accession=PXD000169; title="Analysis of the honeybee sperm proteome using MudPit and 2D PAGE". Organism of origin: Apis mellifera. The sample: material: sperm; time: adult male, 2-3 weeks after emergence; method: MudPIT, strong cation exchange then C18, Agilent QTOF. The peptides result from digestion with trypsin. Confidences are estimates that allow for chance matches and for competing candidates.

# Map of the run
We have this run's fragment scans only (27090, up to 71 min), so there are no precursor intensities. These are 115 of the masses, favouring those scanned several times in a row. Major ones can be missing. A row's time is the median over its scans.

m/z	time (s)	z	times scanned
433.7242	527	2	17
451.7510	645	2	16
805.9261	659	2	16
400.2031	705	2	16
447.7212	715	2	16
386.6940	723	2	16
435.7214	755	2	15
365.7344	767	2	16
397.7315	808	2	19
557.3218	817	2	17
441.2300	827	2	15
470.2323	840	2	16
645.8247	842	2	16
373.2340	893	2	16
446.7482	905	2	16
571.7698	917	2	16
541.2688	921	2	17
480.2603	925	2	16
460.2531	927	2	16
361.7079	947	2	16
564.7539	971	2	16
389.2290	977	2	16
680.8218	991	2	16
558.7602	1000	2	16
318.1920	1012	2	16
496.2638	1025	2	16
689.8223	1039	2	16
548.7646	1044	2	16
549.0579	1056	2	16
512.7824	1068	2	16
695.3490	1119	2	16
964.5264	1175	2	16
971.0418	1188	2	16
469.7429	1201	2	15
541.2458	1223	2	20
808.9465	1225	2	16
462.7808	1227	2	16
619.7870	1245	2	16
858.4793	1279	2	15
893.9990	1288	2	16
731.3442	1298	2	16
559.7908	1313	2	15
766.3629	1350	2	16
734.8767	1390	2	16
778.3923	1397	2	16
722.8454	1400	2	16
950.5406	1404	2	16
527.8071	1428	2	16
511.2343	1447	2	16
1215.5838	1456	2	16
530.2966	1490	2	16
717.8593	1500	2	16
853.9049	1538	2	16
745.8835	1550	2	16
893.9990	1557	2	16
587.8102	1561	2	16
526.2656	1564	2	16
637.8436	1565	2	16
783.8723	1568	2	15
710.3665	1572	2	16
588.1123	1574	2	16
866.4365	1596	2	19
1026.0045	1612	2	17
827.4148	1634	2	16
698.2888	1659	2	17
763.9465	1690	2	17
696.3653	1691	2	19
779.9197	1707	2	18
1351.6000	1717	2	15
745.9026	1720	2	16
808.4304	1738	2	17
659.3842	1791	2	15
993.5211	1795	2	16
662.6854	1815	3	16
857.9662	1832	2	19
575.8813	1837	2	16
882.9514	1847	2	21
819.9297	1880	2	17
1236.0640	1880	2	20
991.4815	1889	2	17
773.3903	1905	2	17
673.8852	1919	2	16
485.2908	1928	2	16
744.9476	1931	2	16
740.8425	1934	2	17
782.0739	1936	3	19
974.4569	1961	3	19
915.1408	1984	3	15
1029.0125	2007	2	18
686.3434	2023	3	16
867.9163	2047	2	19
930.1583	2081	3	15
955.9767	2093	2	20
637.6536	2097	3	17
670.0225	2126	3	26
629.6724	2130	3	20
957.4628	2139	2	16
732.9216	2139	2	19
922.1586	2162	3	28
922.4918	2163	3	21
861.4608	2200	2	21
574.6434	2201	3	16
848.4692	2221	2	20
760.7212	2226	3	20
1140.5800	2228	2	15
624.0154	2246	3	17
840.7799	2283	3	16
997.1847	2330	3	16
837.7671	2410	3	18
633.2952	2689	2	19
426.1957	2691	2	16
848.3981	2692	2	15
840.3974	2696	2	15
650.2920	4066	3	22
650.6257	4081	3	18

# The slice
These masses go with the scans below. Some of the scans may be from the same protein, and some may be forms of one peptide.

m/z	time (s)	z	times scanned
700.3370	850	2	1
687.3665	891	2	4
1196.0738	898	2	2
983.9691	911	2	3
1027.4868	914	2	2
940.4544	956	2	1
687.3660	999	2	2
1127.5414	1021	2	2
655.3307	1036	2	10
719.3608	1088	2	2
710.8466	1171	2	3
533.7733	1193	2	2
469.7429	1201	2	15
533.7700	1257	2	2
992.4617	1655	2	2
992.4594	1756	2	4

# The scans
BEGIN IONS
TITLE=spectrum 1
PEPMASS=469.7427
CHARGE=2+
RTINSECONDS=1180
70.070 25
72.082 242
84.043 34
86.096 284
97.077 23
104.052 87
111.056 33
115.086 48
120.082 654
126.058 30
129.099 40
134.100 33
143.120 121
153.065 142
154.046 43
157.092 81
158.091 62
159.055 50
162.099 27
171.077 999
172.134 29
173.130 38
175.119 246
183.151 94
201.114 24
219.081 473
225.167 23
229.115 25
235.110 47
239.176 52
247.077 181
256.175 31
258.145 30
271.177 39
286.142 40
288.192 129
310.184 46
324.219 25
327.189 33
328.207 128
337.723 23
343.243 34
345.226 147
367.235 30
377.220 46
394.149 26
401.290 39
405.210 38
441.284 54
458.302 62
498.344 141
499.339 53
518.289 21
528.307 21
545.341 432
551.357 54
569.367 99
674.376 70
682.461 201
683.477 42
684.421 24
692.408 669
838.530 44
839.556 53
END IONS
Fragment assignments:
imm(L/I): 86.096
imm(M): 104.052
imm(F): 120.082
y1-NH3: 158.091
y1: 175.119
a2: 219.081
FS internal: 235.110
b2: 247.077
SLG internal: 258.145
y2-NH3: 271.177
y3-NH3: 328.207
y3: 345.226
b3: 394.149
FSLG internal: 405.210
y4-NH3: 441.284
y4: 458.302
y5-NH3: 528.307
y5: 545.341
y6-H2O: 674.376
y6: 692.408
Proposed peptide: DMFSLGIR
Posterior probability: 0.99

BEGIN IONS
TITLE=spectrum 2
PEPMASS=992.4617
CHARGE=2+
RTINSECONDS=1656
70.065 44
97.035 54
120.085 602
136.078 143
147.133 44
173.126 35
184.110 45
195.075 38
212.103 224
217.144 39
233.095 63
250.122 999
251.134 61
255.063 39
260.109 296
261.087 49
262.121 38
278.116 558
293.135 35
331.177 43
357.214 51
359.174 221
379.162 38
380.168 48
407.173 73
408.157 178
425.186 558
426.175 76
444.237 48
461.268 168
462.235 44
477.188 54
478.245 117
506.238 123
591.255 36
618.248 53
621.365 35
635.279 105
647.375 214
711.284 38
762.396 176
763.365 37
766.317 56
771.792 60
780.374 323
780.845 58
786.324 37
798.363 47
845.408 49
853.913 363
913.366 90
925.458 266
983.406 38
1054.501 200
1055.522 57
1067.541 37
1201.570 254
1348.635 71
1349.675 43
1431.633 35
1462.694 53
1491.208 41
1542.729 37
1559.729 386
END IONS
Fragment assignments:
imm(P): 70.065
imm(Y): 136.078
PN-CO internal: 184.110
PN internal: 212.103
a2: 250.122
b2-H2O: 260.109
b2-NH3: 261.087
NF internal: 262.121
b2: 278.116
FPN internal: 359.174
b3-H2O: 407.173
b3-NH3: 408.157
b3: 425.186
y4-NH3: 444.237
y4: 461.268
FPNF internal: 506.238
b5-H2O: 618.248
PNFFE internal: 635.279
y6: 647.375
y7: 762.396
b6-NH3: 766.317
y13 2+: 780.374
y14-NH3 2+: 845.408
y14 2+: 853.913
b7-NH3: 913.366
y8: 925.458
y9: 1054.501
y10: 1201.570
y11: 1348.635
y12: 1462.694
y13-NH3: 1542.729
y13: 1559.729
Proposed peptide: NYFPNFFEYDSVNSLK
Posterior probability: 0.99

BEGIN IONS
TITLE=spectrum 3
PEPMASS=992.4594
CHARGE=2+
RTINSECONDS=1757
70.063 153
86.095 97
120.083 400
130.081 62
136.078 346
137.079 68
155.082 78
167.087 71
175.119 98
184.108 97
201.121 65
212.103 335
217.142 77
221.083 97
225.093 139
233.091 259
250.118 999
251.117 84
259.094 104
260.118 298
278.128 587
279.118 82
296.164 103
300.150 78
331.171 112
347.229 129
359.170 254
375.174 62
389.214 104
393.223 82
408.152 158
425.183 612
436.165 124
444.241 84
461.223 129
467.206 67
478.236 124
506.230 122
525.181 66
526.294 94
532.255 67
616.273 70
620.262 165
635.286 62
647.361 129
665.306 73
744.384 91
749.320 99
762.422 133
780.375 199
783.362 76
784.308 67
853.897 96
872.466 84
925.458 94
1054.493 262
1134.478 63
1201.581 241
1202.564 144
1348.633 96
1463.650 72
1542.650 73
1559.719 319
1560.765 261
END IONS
Same precursor as scan 2, but 2 min later. Shared peaks include that scan's y6, y8, y9, y10, y11, y13, y13 2+ and y14 2+.
Fragment assignments:
imm(P): 70.063
imm(L/I): 86.095
imm(F): 120.083
imm(Y): 136.078
PN-CO internal: 184.108
SL internal: 201.121
PN internal: 212.103
a2: 250.118
y3: 347.229
FPN internal: 359.170
b3-NH3: 408.152
b3: 425.183
y4-NH3: 444.241
PNFFE internal: 635.286
y6: 647.361
y7-H2O: 744.384
y7: 762.422
y13 2+: 780.375
b6: 783.362
y14 2+: 853.897
y8: 925.458
y9: 1054.493
y10: 1201.581
y10 isotope: 1202.564
y11: 1348.633
y13-NH3: 1542.650
y13: 1559.719
Proposed peptide: NYFPNFFEYDSVNSLK
Posterior probability: 0.99

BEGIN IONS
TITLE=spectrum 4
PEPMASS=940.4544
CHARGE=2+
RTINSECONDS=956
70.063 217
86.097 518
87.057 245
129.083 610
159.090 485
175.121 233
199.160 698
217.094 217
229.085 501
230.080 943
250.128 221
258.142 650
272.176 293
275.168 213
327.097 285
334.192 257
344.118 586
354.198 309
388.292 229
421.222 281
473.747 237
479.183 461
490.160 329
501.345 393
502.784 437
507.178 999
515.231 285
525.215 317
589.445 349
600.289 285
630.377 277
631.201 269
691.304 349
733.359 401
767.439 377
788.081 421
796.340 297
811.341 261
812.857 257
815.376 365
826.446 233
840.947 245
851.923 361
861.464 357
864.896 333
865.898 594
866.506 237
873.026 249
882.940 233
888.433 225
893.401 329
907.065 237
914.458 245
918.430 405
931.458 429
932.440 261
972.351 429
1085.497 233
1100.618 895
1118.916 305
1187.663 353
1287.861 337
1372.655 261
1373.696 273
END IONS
Fragment assignments:
imm(P): 70.063
imm(L/I): 86.097
imm(N): 87.057
imm(W): 159.090
b2: 230.080
y2-NH3: 258.142
y2: 275.168
b3-NH3: 327.097
b3: 344.118
SPHV internal: 421.222
a4: 479.183
b4-NH3: 490.160
y4: 501.345
b4: 507.178
PHVHE internal: 600.289
y5: 630.377
y6: 767.439
y7: 866.506
y14 2+: 882.940
p-H2O 2+: 931.458
y9: 1100.618
y10: 1187.663
y11: 1373.696
Proposed peptide: DNNYWSPHVHELLQK
Posterior probability: 0.99

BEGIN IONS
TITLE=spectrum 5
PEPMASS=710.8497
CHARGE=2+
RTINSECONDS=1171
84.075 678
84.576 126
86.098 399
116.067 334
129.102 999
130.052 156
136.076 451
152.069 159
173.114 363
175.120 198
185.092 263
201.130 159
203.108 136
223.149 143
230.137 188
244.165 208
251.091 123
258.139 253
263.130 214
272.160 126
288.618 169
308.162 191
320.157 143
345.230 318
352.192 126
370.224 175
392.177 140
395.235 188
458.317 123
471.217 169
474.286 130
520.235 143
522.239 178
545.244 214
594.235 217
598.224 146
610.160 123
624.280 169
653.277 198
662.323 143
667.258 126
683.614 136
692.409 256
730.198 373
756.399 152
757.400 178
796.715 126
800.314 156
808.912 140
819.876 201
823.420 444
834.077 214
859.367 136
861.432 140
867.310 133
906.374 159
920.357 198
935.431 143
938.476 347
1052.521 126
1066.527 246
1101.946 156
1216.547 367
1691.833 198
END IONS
Compared with scan 1, this peptide measures about 482.21 Da heavier. Recurring here: that scan's y1, y3 and y6.
Fragment assignments:
imm(L/I): 86.098
y1: 175.120
y3: 345.230
y4: 458.317
b5: 598.224
y6: 692.409
y7: 823.420
y8: 938.476
y9: 1066.527
Proposed peptide: (-17.03)-QDKQDMFSLGIR
Posterior probability: 0.99

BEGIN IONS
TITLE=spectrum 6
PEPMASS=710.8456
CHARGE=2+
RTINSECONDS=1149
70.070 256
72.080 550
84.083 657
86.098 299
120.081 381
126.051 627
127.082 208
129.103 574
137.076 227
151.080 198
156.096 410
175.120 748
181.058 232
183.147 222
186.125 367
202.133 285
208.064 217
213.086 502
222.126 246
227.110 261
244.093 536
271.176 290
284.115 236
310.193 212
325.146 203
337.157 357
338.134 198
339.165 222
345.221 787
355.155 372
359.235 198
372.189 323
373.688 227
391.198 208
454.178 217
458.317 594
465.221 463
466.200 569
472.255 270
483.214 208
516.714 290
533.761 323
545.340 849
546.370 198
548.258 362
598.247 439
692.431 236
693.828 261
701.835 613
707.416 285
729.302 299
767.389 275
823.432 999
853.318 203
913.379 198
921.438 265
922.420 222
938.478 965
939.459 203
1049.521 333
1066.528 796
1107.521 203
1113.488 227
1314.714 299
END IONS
The same precursor as scan 5 and at about the same time. The peaks in common include scan 5's y1, y3, y4, y7, y8 and y9.
Fragment assignments:
imm(K-NH3): 84.083
imm(L/I): 86.098
imm(F): 120.081
y1: 175.120
QD internal: 244.093
y2-NH3: 271.176
b3-H2O: 337.157
b3-NH3: 338.134
y3: 345.221
b3: 355.155
DKQ internal: 372.189
y4: 458.317
b4-H2O: 465.221
b4-NH3: 466.200
b4: 483.214
y9 2+: 533.761
y5: 545.340
b5: 598.247
y6: 692.431
p-H2O 2+: 701.835
b6: 729.302
y7: 823.432
y8-NH3: 921.438
y8: 938.478
y9-NH3: 1049.521
y9: 1066.528
Proposed peptide: (-17.03)-QDKQDMFSLGIR
Posterior probability: 0.99

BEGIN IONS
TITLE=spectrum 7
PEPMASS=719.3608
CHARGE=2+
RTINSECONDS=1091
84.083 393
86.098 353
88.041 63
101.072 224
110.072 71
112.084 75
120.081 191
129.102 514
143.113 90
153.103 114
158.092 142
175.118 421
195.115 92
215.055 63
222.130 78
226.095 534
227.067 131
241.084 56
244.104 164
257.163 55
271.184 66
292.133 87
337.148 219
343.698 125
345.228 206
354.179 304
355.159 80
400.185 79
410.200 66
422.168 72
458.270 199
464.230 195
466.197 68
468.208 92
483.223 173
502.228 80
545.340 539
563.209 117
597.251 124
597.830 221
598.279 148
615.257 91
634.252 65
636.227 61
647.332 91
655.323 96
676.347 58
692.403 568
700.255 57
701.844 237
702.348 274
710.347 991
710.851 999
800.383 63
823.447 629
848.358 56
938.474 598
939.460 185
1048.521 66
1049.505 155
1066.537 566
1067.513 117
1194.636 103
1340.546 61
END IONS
Against scan 5, the neutral mass is about 17.02 Da heavier. The peaks in common include scan 5's y1, y3, y6, y8 and y9. Shifted by that mass: that scan's b5 to 615.257.
Fragment assignments:
imm(K-NH3): 84.083
imm(L/I): 86.098
imm(D): 88.041
a1: 101.072
imm(R-NH3): 112.084
imm(F): 120.081
y1-NH3: 158.092
y1: 175.118
b2-NH3: 227.067
KQ internal: 257.163
y2-NH3: 271.184
y3: 345.228
b3-H2O: 354.179
b3-NH3: 355.159
b4-NH3: 483.223
y5: 545.340
b5-H2O: 597.251
y10 2+: 597.830
b5: 615.257
y11 2+: 655.323
y6: 692.403
p-H2O 2+: 710.347
p-NH3 2+: 710.851
y7: 823.447
y8: 938.474
y9-H2O: 1048.521
y9-NH3: 1049.505
y9: 1066.537
y10: 1194.636
Proposed peptide: QDKQDMFSLGIR
Posterior probability: 0.99

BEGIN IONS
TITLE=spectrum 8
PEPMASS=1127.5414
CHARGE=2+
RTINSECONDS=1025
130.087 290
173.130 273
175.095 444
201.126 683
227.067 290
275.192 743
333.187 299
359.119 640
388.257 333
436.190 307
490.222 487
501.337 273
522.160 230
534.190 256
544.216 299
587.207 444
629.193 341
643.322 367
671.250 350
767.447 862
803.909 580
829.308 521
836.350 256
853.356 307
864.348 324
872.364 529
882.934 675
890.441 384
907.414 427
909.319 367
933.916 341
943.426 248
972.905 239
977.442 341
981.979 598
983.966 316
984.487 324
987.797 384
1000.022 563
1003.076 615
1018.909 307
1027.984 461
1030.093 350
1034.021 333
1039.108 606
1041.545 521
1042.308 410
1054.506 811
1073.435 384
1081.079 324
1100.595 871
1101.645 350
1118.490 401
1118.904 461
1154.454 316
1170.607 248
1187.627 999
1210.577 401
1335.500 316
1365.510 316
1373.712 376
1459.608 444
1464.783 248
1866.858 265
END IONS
Relative to scan 4, the neutral mass is about 374.17 Da heavier. The peaks in common include that scan's y4, y6, y9, y11 and y14 2+.
Fragment assignments:
y1-NH3: 130.087
a2: 173.130
b2: 201.126
y3: 388.257
b5: 490.222
y4: 501.337
b6-NH3: 587.207
y6: 767.447
b8-NH3: 864.348
y14 2+: 882.934
b16 2+: 933.916
b17-NH3 2+: 981.979
y16 2+: 983.966
b18 2+: 1054.506
y9: 1100.595
b10: 1154.454
y10-NH3: 1170.607
y10: 1187.627
y11: 1373.712
b16: 1866.858
Proposed peptide: SISSDNNYWSPHVHELLQK
Posterior probability: 0.99

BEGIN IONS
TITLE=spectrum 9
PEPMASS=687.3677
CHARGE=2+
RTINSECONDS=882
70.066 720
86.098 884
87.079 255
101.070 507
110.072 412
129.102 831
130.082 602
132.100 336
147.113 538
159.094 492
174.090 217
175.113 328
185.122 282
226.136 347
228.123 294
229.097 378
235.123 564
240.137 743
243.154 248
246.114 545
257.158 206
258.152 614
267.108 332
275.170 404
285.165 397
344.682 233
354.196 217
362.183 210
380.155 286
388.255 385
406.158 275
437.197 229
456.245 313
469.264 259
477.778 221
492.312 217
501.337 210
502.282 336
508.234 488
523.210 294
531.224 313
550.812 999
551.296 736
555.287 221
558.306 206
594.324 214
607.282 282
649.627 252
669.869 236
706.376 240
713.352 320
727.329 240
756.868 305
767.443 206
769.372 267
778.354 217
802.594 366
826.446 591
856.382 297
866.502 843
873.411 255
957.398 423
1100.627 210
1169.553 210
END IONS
Relative to scan 4, this peptide measures about 506.17 Da lighter. Recurring here: scan 4's y2, y4, y6, y7 and y9.
Fragment assignments:
imm(P): 70.066
imm(L/I): 86.098
imm(Q): 101.070
imm(H): 110.072
y1-H2O: 129.102
y1-NH3: 130.082
y1: 147.113
imm(W): 159.094
y2-H2O: 257.158
y2-NH3: 258.152
y2: 275.170
y3: 388.255
b7 2+: 437.197
y4: 501.337
y8 2+: 502.282
b4: 508.234
y9 2+: 550.812
y10 2+: 594.324
b5: 607.282
y6: 767.443
y7: 866.502
b7: 873.411
y9: 1100.627
Proposed peptide: WSPHVHELLQK
Posterior probability: 0.99

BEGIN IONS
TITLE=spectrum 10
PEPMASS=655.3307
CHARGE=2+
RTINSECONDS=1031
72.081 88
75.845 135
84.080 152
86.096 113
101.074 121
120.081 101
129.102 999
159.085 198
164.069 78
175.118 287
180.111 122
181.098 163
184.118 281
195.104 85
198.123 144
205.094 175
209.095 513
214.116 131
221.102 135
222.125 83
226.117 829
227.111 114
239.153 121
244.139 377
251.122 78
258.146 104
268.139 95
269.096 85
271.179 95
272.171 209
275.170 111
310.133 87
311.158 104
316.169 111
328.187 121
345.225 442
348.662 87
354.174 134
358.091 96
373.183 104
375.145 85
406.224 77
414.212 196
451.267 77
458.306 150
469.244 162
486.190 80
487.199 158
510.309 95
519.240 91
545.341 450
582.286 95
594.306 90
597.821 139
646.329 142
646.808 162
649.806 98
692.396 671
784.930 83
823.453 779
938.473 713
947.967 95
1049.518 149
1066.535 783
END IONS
Compared with scan 7, the neutral mass is about 128.06 Da lighter. Shared peaks include that scan's y1, y3, y5, y6, y7, y8, y9 and y10 2+.
Fragment assignments:
imm(K-NH3): 84.080
imm(L/I): 86.096
imm(Q): 101.074
imm(F): 120.081
y1: 175.118
b2-H2O: 226.117
SLG internal: 258.146
y2-NH3: 271.179
y3: 345.225
b3-H2O: 354.174
y4: 458.306
y5: 545.341
y10 2+: 597.821
p-H2O 2+: 646.329
p-NH3 2+: 646.808
y6: 692.396
y7: 823.453
y8: 938.473
y9-NH3: 1049.518
y9: 1066.535
Proposed peptide: DKQDMFSLGIR
Posterior probability: 0.99

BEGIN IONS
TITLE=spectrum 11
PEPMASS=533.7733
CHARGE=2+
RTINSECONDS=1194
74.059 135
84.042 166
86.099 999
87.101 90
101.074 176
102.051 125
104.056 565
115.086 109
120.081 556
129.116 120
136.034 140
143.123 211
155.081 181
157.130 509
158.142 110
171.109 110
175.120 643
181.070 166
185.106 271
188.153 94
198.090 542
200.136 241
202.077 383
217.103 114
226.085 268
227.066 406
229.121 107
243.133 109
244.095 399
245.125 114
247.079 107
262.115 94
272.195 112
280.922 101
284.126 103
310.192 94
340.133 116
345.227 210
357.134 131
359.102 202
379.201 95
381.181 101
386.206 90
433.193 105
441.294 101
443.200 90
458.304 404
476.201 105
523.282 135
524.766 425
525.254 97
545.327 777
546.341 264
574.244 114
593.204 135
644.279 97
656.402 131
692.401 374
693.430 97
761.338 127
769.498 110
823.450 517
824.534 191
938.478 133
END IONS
Against scan 1, the neutral mass is about 128.06 Da heavier. Recurring here: scan 1's y1, y3, y4 and y6.
Fragment assignments:
imm(Q-NH3): 84.042
imm(L/I): 86.099
imm(L/I) isotope: 87.101
a1: 101.074
imm(F): 120.081
imm(R): 129.116
LG internal: 171.109
y1: 175.120
b2-H2O: 226.085
b2-NH3: 227.066
b2: 244.095
DM internal: 247.079
y3: 345.227
b3-H2O: 357.134
y4-NH3: 441.294
y4: 458.304
p-H2O 2+: 524.766
p-NH3 2+: 525.254
y5: 545.327
y6: 692.401
b7-H2O: 761.338
y7: 823.450
y8: 938.478
Proposed peptide: QDMFSLGIR
Posterior probability: 0.99

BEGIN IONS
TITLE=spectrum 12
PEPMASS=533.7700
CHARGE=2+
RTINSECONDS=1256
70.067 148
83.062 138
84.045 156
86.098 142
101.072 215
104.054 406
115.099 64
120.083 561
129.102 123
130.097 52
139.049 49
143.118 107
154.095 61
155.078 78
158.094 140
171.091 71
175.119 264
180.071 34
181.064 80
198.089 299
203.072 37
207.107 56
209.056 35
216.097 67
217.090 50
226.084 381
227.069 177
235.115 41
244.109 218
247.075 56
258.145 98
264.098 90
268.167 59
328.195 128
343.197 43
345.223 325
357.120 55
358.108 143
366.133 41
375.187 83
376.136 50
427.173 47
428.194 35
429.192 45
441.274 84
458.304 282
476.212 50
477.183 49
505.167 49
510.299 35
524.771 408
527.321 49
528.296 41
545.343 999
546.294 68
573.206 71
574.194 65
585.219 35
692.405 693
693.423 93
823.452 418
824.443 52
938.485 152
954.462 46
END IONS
Same precursor as scan 11. Shared peaks include that scan's y1, y3, y4, y6, y7 and y8.
Fragment assignments:
imm(Q-NH3): 84.045
imm(L/I): 86.098
a1: 101.072
imm(M): 104.054
imm(F): 120.083
y1-NH3: 158.094
y1: 175.119
a2: 216.097
b2-H2O: 226.084
b2-NH3: 227.069
DM internal: 247.075
SLG internal: 258.145
y3-NH3: 328.195
y3: 345.223
b3-H2O: 357.120
b3-NH3: 358.108
y4-NH3: 441.274
y4: 458.304
b4-NH3: 505.167
p-H2O 2+: 524.771
y5-H2O: 527.321
y5-NH3: 528.296
y5: 545.343
y6: 692.405
y7: 823.452
y7 isotope: 824.443
y8: 938.485
Proposed peptide: QDMFSLGIR
Posterior probability: 0.99

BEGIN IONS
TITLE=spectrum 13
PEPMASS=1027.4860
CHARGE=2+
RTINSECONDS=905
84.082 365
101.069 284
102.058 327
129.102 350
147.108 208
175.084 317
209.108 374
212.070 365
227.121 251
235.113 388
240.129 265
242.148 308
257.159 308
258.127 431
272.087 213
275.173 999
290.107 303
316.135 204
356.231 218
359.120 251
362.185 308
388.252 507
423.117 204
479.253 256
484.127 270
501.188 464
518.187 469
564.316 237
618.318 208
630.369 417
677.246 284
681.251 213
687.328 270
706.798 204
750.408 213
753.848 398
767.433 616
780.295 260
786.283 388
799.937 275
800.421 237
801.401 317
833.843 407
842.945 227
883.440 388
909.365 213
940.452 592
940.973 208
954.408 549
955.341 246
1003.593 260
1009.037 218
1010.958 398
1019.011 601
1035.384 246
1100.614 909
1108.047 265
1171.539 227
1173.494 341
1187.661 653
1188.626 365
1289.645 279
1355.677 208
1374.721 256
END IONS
Relative to scan 4, the neutral mass is about 174.06 Da heavier. The peaks in common include that scan's y2, y5, y6, y9 and y10. Moved by the same mass: scan 4's b3 to 518.187 (b5 here), b4 to 681.251 (b6 here).
Fragment assignments:
imm(K-NH3): 84.082
imm(Q): 101.069
y1-H2O: 129.102
y1: 147.108
y2-H2O: 257.159
b3-H2O: 272.087
y2: 275.173
b3: 290.107
y3: 388.252
VHEL internal: 479.253
b5: 518.187
y5: 630.369
b6: 681.251
y6-NH3: 750.408
y6: 767.433
b14 2+: 833.843
y15 2+: 940.452
b16 2+: 954.408
y8: 1003.593
p-NH3 2+: 1019.011
y9: 1100.614
y10: 1187.661
y11-H2O: 1355.677
Proposed peptide: SSDNNYWSPHVHELLQK
Posterior probability: 0.99

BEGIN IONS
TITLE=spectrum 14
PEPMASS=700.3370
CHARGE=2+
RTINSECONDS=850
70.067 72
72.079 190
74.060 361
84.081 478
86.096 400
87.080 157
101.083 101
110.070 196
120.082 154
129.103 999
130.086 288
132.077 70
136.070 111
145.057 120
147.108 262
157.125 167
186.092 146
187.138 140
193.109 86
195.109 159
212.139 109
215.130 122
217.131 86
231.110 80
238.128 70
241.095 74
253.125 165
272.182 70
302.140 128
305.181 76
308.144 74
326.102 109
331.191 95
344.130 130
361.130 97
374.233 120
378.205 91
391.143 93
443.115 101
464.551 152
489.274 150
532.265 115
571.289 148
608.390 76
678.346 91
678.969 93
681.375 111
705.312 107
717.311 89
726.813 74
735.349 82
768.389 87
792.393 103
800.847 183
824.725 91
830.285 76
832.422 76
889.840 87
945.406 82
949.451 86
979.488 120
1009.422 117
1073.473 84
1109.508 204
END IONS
Fragment assignments:
imm(K-NH3): 84.081
imm(L/I): 86.096
imm(F): 120.082
y1-H2O: 129.103
y1-NH3: 130.086
y1: 147.108
y3: 374.233
y4: 489.274
b5: 681.375
y7: 832.422
y8: 979.488
b8-NH3: 1009.422
Proposed peptide: KYEFLDDDNLK
Posterior probability: 0.99

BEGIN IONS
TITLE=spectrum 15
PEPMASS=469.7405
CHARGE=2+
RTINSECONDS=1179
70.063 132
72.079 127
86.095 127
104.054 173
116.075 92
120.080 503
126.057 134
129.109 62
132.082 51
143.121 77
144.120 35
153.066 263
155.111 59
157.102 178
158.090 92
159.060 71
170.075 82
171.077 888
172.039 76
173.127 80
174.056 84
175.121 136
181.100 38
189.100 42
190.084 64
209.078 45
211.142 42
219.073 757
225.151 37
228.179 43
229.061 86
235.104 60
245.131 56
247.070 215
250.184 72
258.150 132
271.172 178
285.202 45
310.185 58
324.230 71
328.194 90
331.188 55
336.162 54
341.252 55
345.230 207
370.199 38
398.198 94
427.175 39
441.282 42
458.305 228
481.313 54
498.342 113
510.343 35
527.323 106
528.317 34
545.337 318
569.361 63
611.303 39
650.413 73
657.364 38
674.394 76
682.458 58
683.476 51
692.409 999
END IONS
The same precursor as scan 1 and at about the same time. The peaks in common include that scan's b2, y1, y3, y4, y5 and y6.
Fragment assignments:
imm(L/I): 86.095
imm(M): 104.054
imm(F): 120.080
y1-NH3: 158.090
y1: 175.121
a2: 219.073
b2-H2O: 229.061
FS internal: 235.104
b2: 247.070
y2-NH3: 271.172
y3-NH3: 328.194
y3: 345.230
y4-NH3: 441.282
y4: 458.305
y5-H2O: 527.323
y5-NH3: 528.317
y5: 545.337
y6-H2O: 674.394
y6: 692.409
Proposed peptide: DMFSLGIR
Posterior probability: 0.99

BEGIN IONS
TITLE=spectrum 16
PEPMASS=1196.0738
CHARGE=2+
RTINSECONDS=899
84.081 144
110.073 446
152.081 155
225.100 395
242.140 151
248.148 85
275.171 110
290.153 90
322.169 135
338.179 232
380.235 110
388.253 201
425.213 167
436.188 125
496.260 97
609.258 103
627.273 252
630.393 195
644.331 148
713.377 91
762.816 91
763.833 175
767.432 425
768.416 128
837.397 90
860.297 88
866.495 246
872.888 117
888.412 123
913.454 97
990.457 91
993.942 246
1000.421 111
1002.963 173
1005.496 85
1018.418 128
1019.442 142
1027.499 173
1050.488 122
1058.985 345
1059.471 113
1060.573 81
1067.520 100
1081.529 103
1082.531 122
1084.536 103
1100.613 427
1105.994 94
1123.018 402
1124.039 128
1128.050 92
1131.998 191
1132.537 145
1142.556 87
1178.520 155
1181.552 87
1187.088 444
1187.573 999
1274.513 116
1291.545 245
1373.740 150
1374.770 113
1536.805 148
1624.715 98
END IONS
Against scan 8, this peptide measures about 137.06 Da heavier. The peaks in common include scan 8's y3, y6, y9 and y11. Shifted by that mass, divided by the ion's charge: that scan's b5 to 627.273 (b6 here), b10 to 1291.545 (b11 here), b18 2+ to 1123.018 (b19 2+ here).
Fragment assignments:
imm(K-NH3): 84.081
imm(H): 110.073
b2: 225.100
y2: 275.171
b3: 338.179
y3: 388.253
b4: 425.213
b6-H2O: 609.258
b6: 627.273
y5: 630.393
PHVHEL internal: 713.377
y6: 767.432
y7: 866.495
b15-NH3 2+: 872.888
b17-NH3 2+: 993.942
b9-H2O: 1000.421
b9: 1018.418
y17 2+: 1027.499
b18-NH3 2+: 1050.488
b18 2+: 1058.985
b18 2+ isotope: 1059.471
y9: 1100.613
b19 2+: 1123.018
p-H2O 2+: 1187.088
p-NH3 2+: 1187.573
b11-NH3: 1274.513
b11: 1291.545
y11: 1373.740
y12: 1536.805
b14: 1624.715
Proposed peptide: HSISSDNNYWSPHVHELLQK
Posterior probability: 0.99

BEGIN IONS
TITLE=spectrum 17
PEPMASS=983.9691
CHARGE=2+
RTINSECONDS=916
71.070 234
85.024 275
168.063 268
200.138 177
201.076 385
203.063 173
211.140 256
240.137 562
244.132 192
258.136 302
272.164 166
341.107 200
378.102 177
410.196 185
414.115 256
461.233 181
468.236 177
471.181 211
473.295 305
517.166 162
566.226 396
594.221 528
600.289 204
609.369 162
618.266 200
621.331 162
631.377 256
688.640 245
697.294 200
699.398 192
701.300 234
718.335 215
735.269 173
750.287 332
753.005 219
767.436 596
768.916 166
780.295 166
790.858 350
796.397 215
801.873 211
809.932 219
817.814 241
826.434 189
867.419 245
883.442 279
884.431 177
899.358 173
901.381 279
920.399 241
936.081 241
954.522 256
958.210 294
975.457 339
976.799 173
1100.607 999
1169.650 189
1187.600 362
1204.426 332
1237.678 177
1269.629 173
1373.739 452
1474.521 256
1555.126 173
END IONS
Relative to scan 4, the neutral mass is about 87.03 Da heavier. The peaks in common include that scan's y6 and y9. Moved by the same mass: scan 4's b4 to 594.221 (b5 here).
Fragment assignments:
b2: 203.063
y2-NH3: 258.136
b4-NH3: 414.115
a5: 566.226
b5: 594.221
PHVHE internal: 600.289
y6: 767.436
y12 2+: 768.916
b6: 780.295
p-NH3 2+: 975.457
y9: 1100.607
y10-H2O: 1169.650
y11: 1373.739
Proposed peptide: SDNNYWSPHVHELLQK
Posterior probability: 0.75

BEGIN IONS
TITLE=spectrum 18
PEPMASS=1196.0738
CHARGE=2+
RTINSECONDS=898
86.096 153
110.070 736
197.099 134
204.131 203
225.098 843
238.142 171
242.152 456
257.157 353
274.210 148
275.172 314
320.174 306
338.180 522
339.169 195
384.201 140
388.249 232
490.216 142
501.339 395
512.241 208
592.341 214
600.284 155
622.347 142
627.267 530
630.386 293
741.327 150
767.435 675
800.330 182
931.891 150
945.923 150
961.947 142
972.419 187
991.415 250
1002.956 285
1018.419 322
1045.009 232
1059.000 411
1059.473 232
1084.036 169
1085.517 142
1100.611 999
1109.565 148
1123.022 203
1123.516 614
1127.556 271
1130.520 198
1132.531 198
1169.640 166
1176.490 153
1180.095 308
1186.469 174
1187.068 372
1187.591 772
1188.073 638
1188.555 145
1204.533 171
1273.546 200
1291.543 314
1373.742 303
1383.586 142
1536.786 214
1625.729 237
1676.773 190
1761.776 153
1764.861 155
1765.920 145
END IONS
The same precursor as scan 16 and at about the same time. The peaks in common include that scan's b19 2+, y2, y3, y5, y6, y9, y11 and y12.
Fragment assignments:
imm(L/I): 86.096
imm(H): 110.070
a2: 197.099
b2: 225.098
LQ internal: 242.152
y2-H2O: 257.157
y2: 275.172
b3-H2O: 320.174
b3: 338.180
y3: 388.249
y4: 501.339
b5: 512.241
PHVHE internal: 600.284
b6: 627.267
y5: 630.386
b7: 741.327
y6: 767.435
b16 2+: 945.923
b9: 1018.419
b18 2+: 1059.000
y18 2+: 1084.036
y9: 1100.611
b19 2+: 1123.022
y19 2+: 1127.556
y10-H2O: 1169.640
a10: 1176.490
b10-H2O: 1186.469
p-H2O 2+: 1187.068
p-NH3 2+: 1187.591
p-NH3 2+ isotope: 1188.073
b10: 1204.533
b11-H2O: 1273.546
b11: 1291.543
y11: 1373.742
y12: 1536.786
b15: 1761.776
y14: 1764.861
Proposed peptide: HSISSDNNYWSPHVHELLQK
Posterior probability: 0.99

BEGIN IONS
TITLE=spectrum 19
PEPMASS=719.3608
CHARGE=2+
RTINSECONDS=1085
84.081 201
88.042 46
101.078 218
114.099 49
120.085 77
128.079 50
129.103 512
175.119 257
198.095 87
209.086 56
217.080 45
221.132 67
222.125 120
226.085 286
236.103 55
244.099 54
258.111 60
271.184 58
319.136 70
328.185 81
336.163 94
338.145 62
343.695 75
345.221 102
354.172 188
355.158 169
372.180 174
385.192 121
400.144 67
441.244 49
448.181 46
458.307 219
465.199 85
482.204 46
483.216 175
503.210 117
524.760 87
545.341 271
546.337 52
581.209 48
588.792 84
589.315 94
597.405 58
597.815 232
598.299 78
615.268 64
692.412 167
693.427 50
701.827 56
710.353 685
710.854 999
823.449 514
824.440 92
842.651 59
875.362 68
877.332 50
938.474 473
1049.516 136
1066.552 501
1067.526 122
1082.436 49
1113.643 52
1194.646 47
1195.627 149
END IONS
The same precursor as scan 7 and at about the same time. The peaks in common include that scan's y1, y3, y5, y6, y7, y8, y9 and y10.
Fragment assignments:
imm(K-NH3): 84.081
imm(D): 88.042
y1: 175.119
b2-H2O: 226.085
b2: 244.099
y2-NH3: 271.184
y3: 345.221
b3-H2O: 354.172
b3-NH3: 355.158
b3: 372.180
y4: 458.307
b8-NH3 2+: 482.204
b4-NH3: 483.216
y9-H2O 2+: 524.760
y5: 545.341
y5 isotope: 546.337
y10-H2O 2+: 588.792
y10-NH3 2+: 589.315
y10 2+: 597.815
b5: 615.268
y6: 692.412
y6 isotope: 693.427
p-H2O 2+: 710.353
p-NH3 2+: 710.854
y7: 823.449
y7 isotope: 824.440
b7-H2O: 875.362
y8: 938.474
y9-NH3: 1049.516
y9: 1066.552
y10: 1194.646
Proposed peptide: QDKQDMFSLGIR
Posterior probability: 0.99

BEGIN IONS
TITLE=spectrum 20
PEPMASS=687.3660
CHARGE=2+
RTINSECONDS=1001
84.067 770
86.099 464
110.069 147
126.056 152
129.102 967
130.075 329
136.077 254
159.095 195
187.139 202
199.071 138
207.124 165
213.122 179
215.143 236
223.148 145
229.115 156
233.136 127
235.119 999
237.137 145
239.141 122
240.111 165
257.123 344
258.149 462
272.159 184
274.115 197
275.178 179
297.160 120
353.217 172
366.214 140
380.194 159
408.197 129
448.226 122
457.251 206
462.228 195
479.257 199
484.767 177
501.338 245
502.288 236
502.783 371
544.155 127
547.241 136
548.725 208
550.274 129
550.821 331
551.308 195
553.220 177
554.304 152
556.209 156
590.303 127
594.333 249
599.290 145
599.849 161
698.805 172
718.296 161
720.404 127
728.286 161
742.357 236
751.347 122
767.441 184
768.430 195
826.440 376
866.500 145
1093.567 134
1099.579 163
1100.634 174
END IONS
Same precursor as scan 9, but 2 min later. The peaks in common include scan 9's y2, y4, y6, y7, y8 2+, y9, y9 2+ and y10 2+.
Fragment assignments:
imm(L/I): 86.099
imm(H): 110.069
y1-H2O: 129.102
a1: 159.095
y2-NH3: 258.149
b2: 274.115
y2: 275.178
HEL internal: 380.194
VHEL internal: 479.257
y4: 501.338
y8 2+: 502.288
b9 2+: 550.274
y9 2+: 550.821
y10 2+: 594.333
y6: 767.441
y7: 866.500
b9: 1099.579
y9: 1100.634
Proposed peptide: WSPHVHELLQK
Posterior probability: 0.99

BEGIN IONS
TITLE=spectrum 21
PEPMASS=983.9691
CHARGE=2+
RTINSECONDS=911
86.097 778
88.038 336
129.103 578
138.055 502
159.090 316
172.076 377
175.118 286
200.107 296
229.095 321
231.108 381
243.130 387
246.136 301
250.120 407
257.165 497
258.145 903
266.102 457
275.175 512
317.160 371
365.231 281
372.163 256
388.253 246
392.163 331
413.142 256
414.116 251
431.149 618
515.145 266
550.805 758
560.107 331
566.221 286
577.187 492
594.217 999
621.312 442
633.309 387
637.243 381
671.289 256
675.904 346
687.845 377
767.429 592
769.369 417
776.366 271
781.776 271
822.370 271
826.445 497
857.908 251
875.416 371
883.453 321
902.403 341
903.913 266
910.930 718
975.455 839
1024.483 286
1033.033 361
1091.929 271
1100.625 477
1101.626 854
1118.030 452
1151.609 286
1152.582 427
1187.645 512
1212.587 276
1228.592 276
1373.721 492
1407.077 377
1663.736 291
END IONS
Compared with scan 4, the neutral mass is about 87.03 Da heavier. The peaks in common include that scan's y2, y6, y9, y10 and y11. Shifted by that mass: that scan's b3 to 431.149 (b4 here), b4 to 594.217 (b5 here).
Fragment assignments:
imm(L/I): 86.097
imm(D): 88.038
y1-H2O: 129.103
imm(W): 159.090
y2-NH3: 258.145
y2: 275.175
y3: 388.253
b4-H2O: 413.142
b4-NH3: 414.116
b4: 431.149
y9 2+: 550.805
a5: 566.221
b5-NH3: 577.187
b5: 594.217
y6: 767.429
b15-NH3 2+: 902.403
b15 2+: 910.930
p-NH3 2+: 975.455
y9: 1100.625
y10: 1187.645
y11: 1373.721
Proposed peptide: SDNNYWSPHVHELLQK
Posterior probability: 0.99

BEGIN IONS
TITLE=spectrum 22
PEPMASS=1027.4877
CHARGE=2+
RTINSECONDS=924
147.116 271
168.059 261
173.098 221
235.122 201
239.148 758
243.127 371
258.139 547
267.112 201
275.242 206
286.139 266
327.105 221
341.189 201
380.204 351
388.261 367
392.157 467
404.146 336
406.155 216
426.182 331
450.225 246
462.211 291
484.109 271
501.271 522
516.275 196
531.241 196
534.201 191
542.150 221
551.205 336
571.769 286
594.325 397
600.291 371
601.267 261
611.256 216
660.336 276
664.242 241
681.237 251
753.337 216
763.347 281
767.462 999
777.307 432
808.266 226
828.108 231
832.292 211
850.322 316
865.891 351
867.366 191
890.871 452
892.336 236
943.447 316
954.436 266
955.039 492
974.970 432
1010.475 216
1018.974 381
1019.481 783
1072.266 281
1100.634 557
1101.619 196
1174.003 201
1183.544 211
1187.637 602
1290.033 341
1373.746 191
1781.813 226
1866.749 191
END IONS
Same precursor as scan 13 and at about the same time. Recurring here: scan 13's b6, y3, y9 and y10.
Fragment assignments:
y1: 147.116
y2-NH3: 258.139
y3: 388.261
NNY internal: 392.157
b4: 404.146
y10 2+: 594.325
PHVHE internal: 600.291
b6-NH3: 664.242
b6: 681.237
y6: 767.462
b13 2+: 777.307
b7-NH3: 850.322
b7: 867.366
b16 2+: 954.436
y16-H2O 2+: 974.970
p-NH3 2+: 1018.974
p-NH3 2+ isotope: 1019.481
y9: 1100.634
y10: 1187.637
y11: 1373.746
Proposed peptide: SSDNNYWSPHVHELLQK
Posterior probability: 0.99

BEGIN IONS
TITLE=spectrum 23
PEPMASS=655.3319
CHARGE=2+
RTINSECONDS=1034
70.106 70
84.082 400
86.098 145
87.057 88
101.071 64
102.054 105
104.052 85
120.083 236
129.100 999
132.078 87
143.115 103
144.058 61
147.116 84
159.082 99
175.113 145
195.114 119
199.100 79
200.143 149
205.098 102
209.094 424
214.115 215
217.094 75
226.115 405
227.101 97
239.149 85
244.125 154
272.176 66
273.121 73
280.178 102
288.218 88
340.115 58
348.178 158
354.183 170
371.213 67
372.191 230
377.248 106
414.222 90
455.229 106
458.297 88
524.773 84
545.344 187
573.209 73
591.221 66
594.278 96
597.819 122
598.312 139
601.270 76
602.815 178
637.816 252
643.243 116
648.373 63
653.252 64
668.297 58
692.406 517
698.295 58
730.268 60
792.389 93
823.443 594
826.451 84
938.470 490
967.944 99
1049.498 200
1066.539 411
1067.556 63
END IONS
The same precursor as scan 10 and at about the same time. The peaks in common include scan 10's y1, y4, y5, y6, y7, y8, y9 and y10 2+.
Fragment assignments:
imm(K-NH3): 84.082
imm(L/I): 86.098
imm(Q): 101.071
imm(M): 104.052
imm(F): 120.083
y1: 175.113
b2-H2O: 226.115
b2-NH3: 227.101
b2: 244.125
b3-H2O: 354.183
b3: 372.191
y4: 458.297
y9-H2O 2+: 524.773
y5: 545.344
y10 2+: 597.819
y10 2+ isotope: 598.312
y6: 692.406
y7: 823.443
y8: 938.470
y9-NH3: 1049.498
y9: 1066.539
y9 isotope: 1067.556
Proposed peptide: DKQDMFSLGIR
Posterior probability: 0.99

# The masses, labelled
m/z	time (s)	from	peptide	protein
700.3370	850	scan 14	KYEFLDDDNLK	Multiple inositol polyphosphate phosphatase 1 (A0A7M7MSW0)
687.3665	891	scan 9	WSPHVHELLQK	Multiple inositol polyphosphate phosphatase 1 (A0A7M7MSW0)
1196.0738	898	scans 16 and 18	HSISSDNNYWSPHVHELLQK	Multiple inositol polyphosphate phosphatase 1 (A0A7M7MSW0)
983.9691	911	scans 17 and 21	SDNNYWSPHVHELLQK	Multiple inositol polyphosphate phosphatase 1 (A0A7M7MSW0)
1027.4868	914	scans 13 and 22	SSDNNYWSPHVHELLQK	Multiple inositol polyphosphate phosphatase 1 (A0A7M7MSW0)
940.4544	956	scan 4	DNNYWSPHVHELLQK	Multiple inositol polyphosphate phosphatase 1 (A0A7M7MSW0)
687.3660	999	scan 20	WSPHVHELLQK	Multiple inositol polyphosphate phosphatase 1 (A0A7M7MSW0)
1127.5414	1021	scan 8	SISSDNNYWSPHVHELLQK	Multiple inositol polyphosphate phosphatase 1 (A0A7M7MSW0)
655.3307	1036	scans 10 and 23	DKQDMFSLGIR	Multiple inositol polyphosphate phosphatase 1 (A0A7M7MSW0)
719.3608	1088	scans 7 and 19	QDKQDMFSLGIR	Multiple inositol polyphosphate phosphatase 1 (A0A7M7MSW0)
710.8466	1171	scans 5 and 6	(-17.03)-QDKQDMFSLGIR	Multiple inositol polyphosphate phosphatase 1 (A0A7M7MSW0)
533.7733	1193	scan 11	QDMFSLGIR	Multiple inositol polyphosphate phosphatase 1 (A0A7M7MSW0)
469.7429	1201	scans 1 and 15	DMFSLGIR	Multiple inositol polyphosphate phosphatase 1 (A0A7M7MSW0)
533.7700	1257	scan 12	QDMFSLGIR	Multiple inositol polyphosphate phosphatase 1 (A0A7M7MSW0)
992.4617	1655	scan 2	NYFPNFFEYDSVNSLK	Multiple inositol polyphosphate phosphatase 1 (A0A7M7MSW0)
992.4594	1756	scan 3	NYFPNFFEYDSVNSLK	Multiple inositol polyphosphate phosphatase 1 (A0A7M7MSW0)

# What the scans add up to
- Scans 1, 2, 3, 4, 5, 6, 7, 8, 9, 10, 11, 12, 13, 14, 15, 16, 18, 19, 20, 21, 22 and 23: 12 peptides of Multiple inositol polyphosphate phosphatase 1 (LOC724619, A0A7M7MSW0). These scans cover residues 103-122, 151-161, 166-177 and 180-195 of its 473 residues. Scan 17 may belong here too.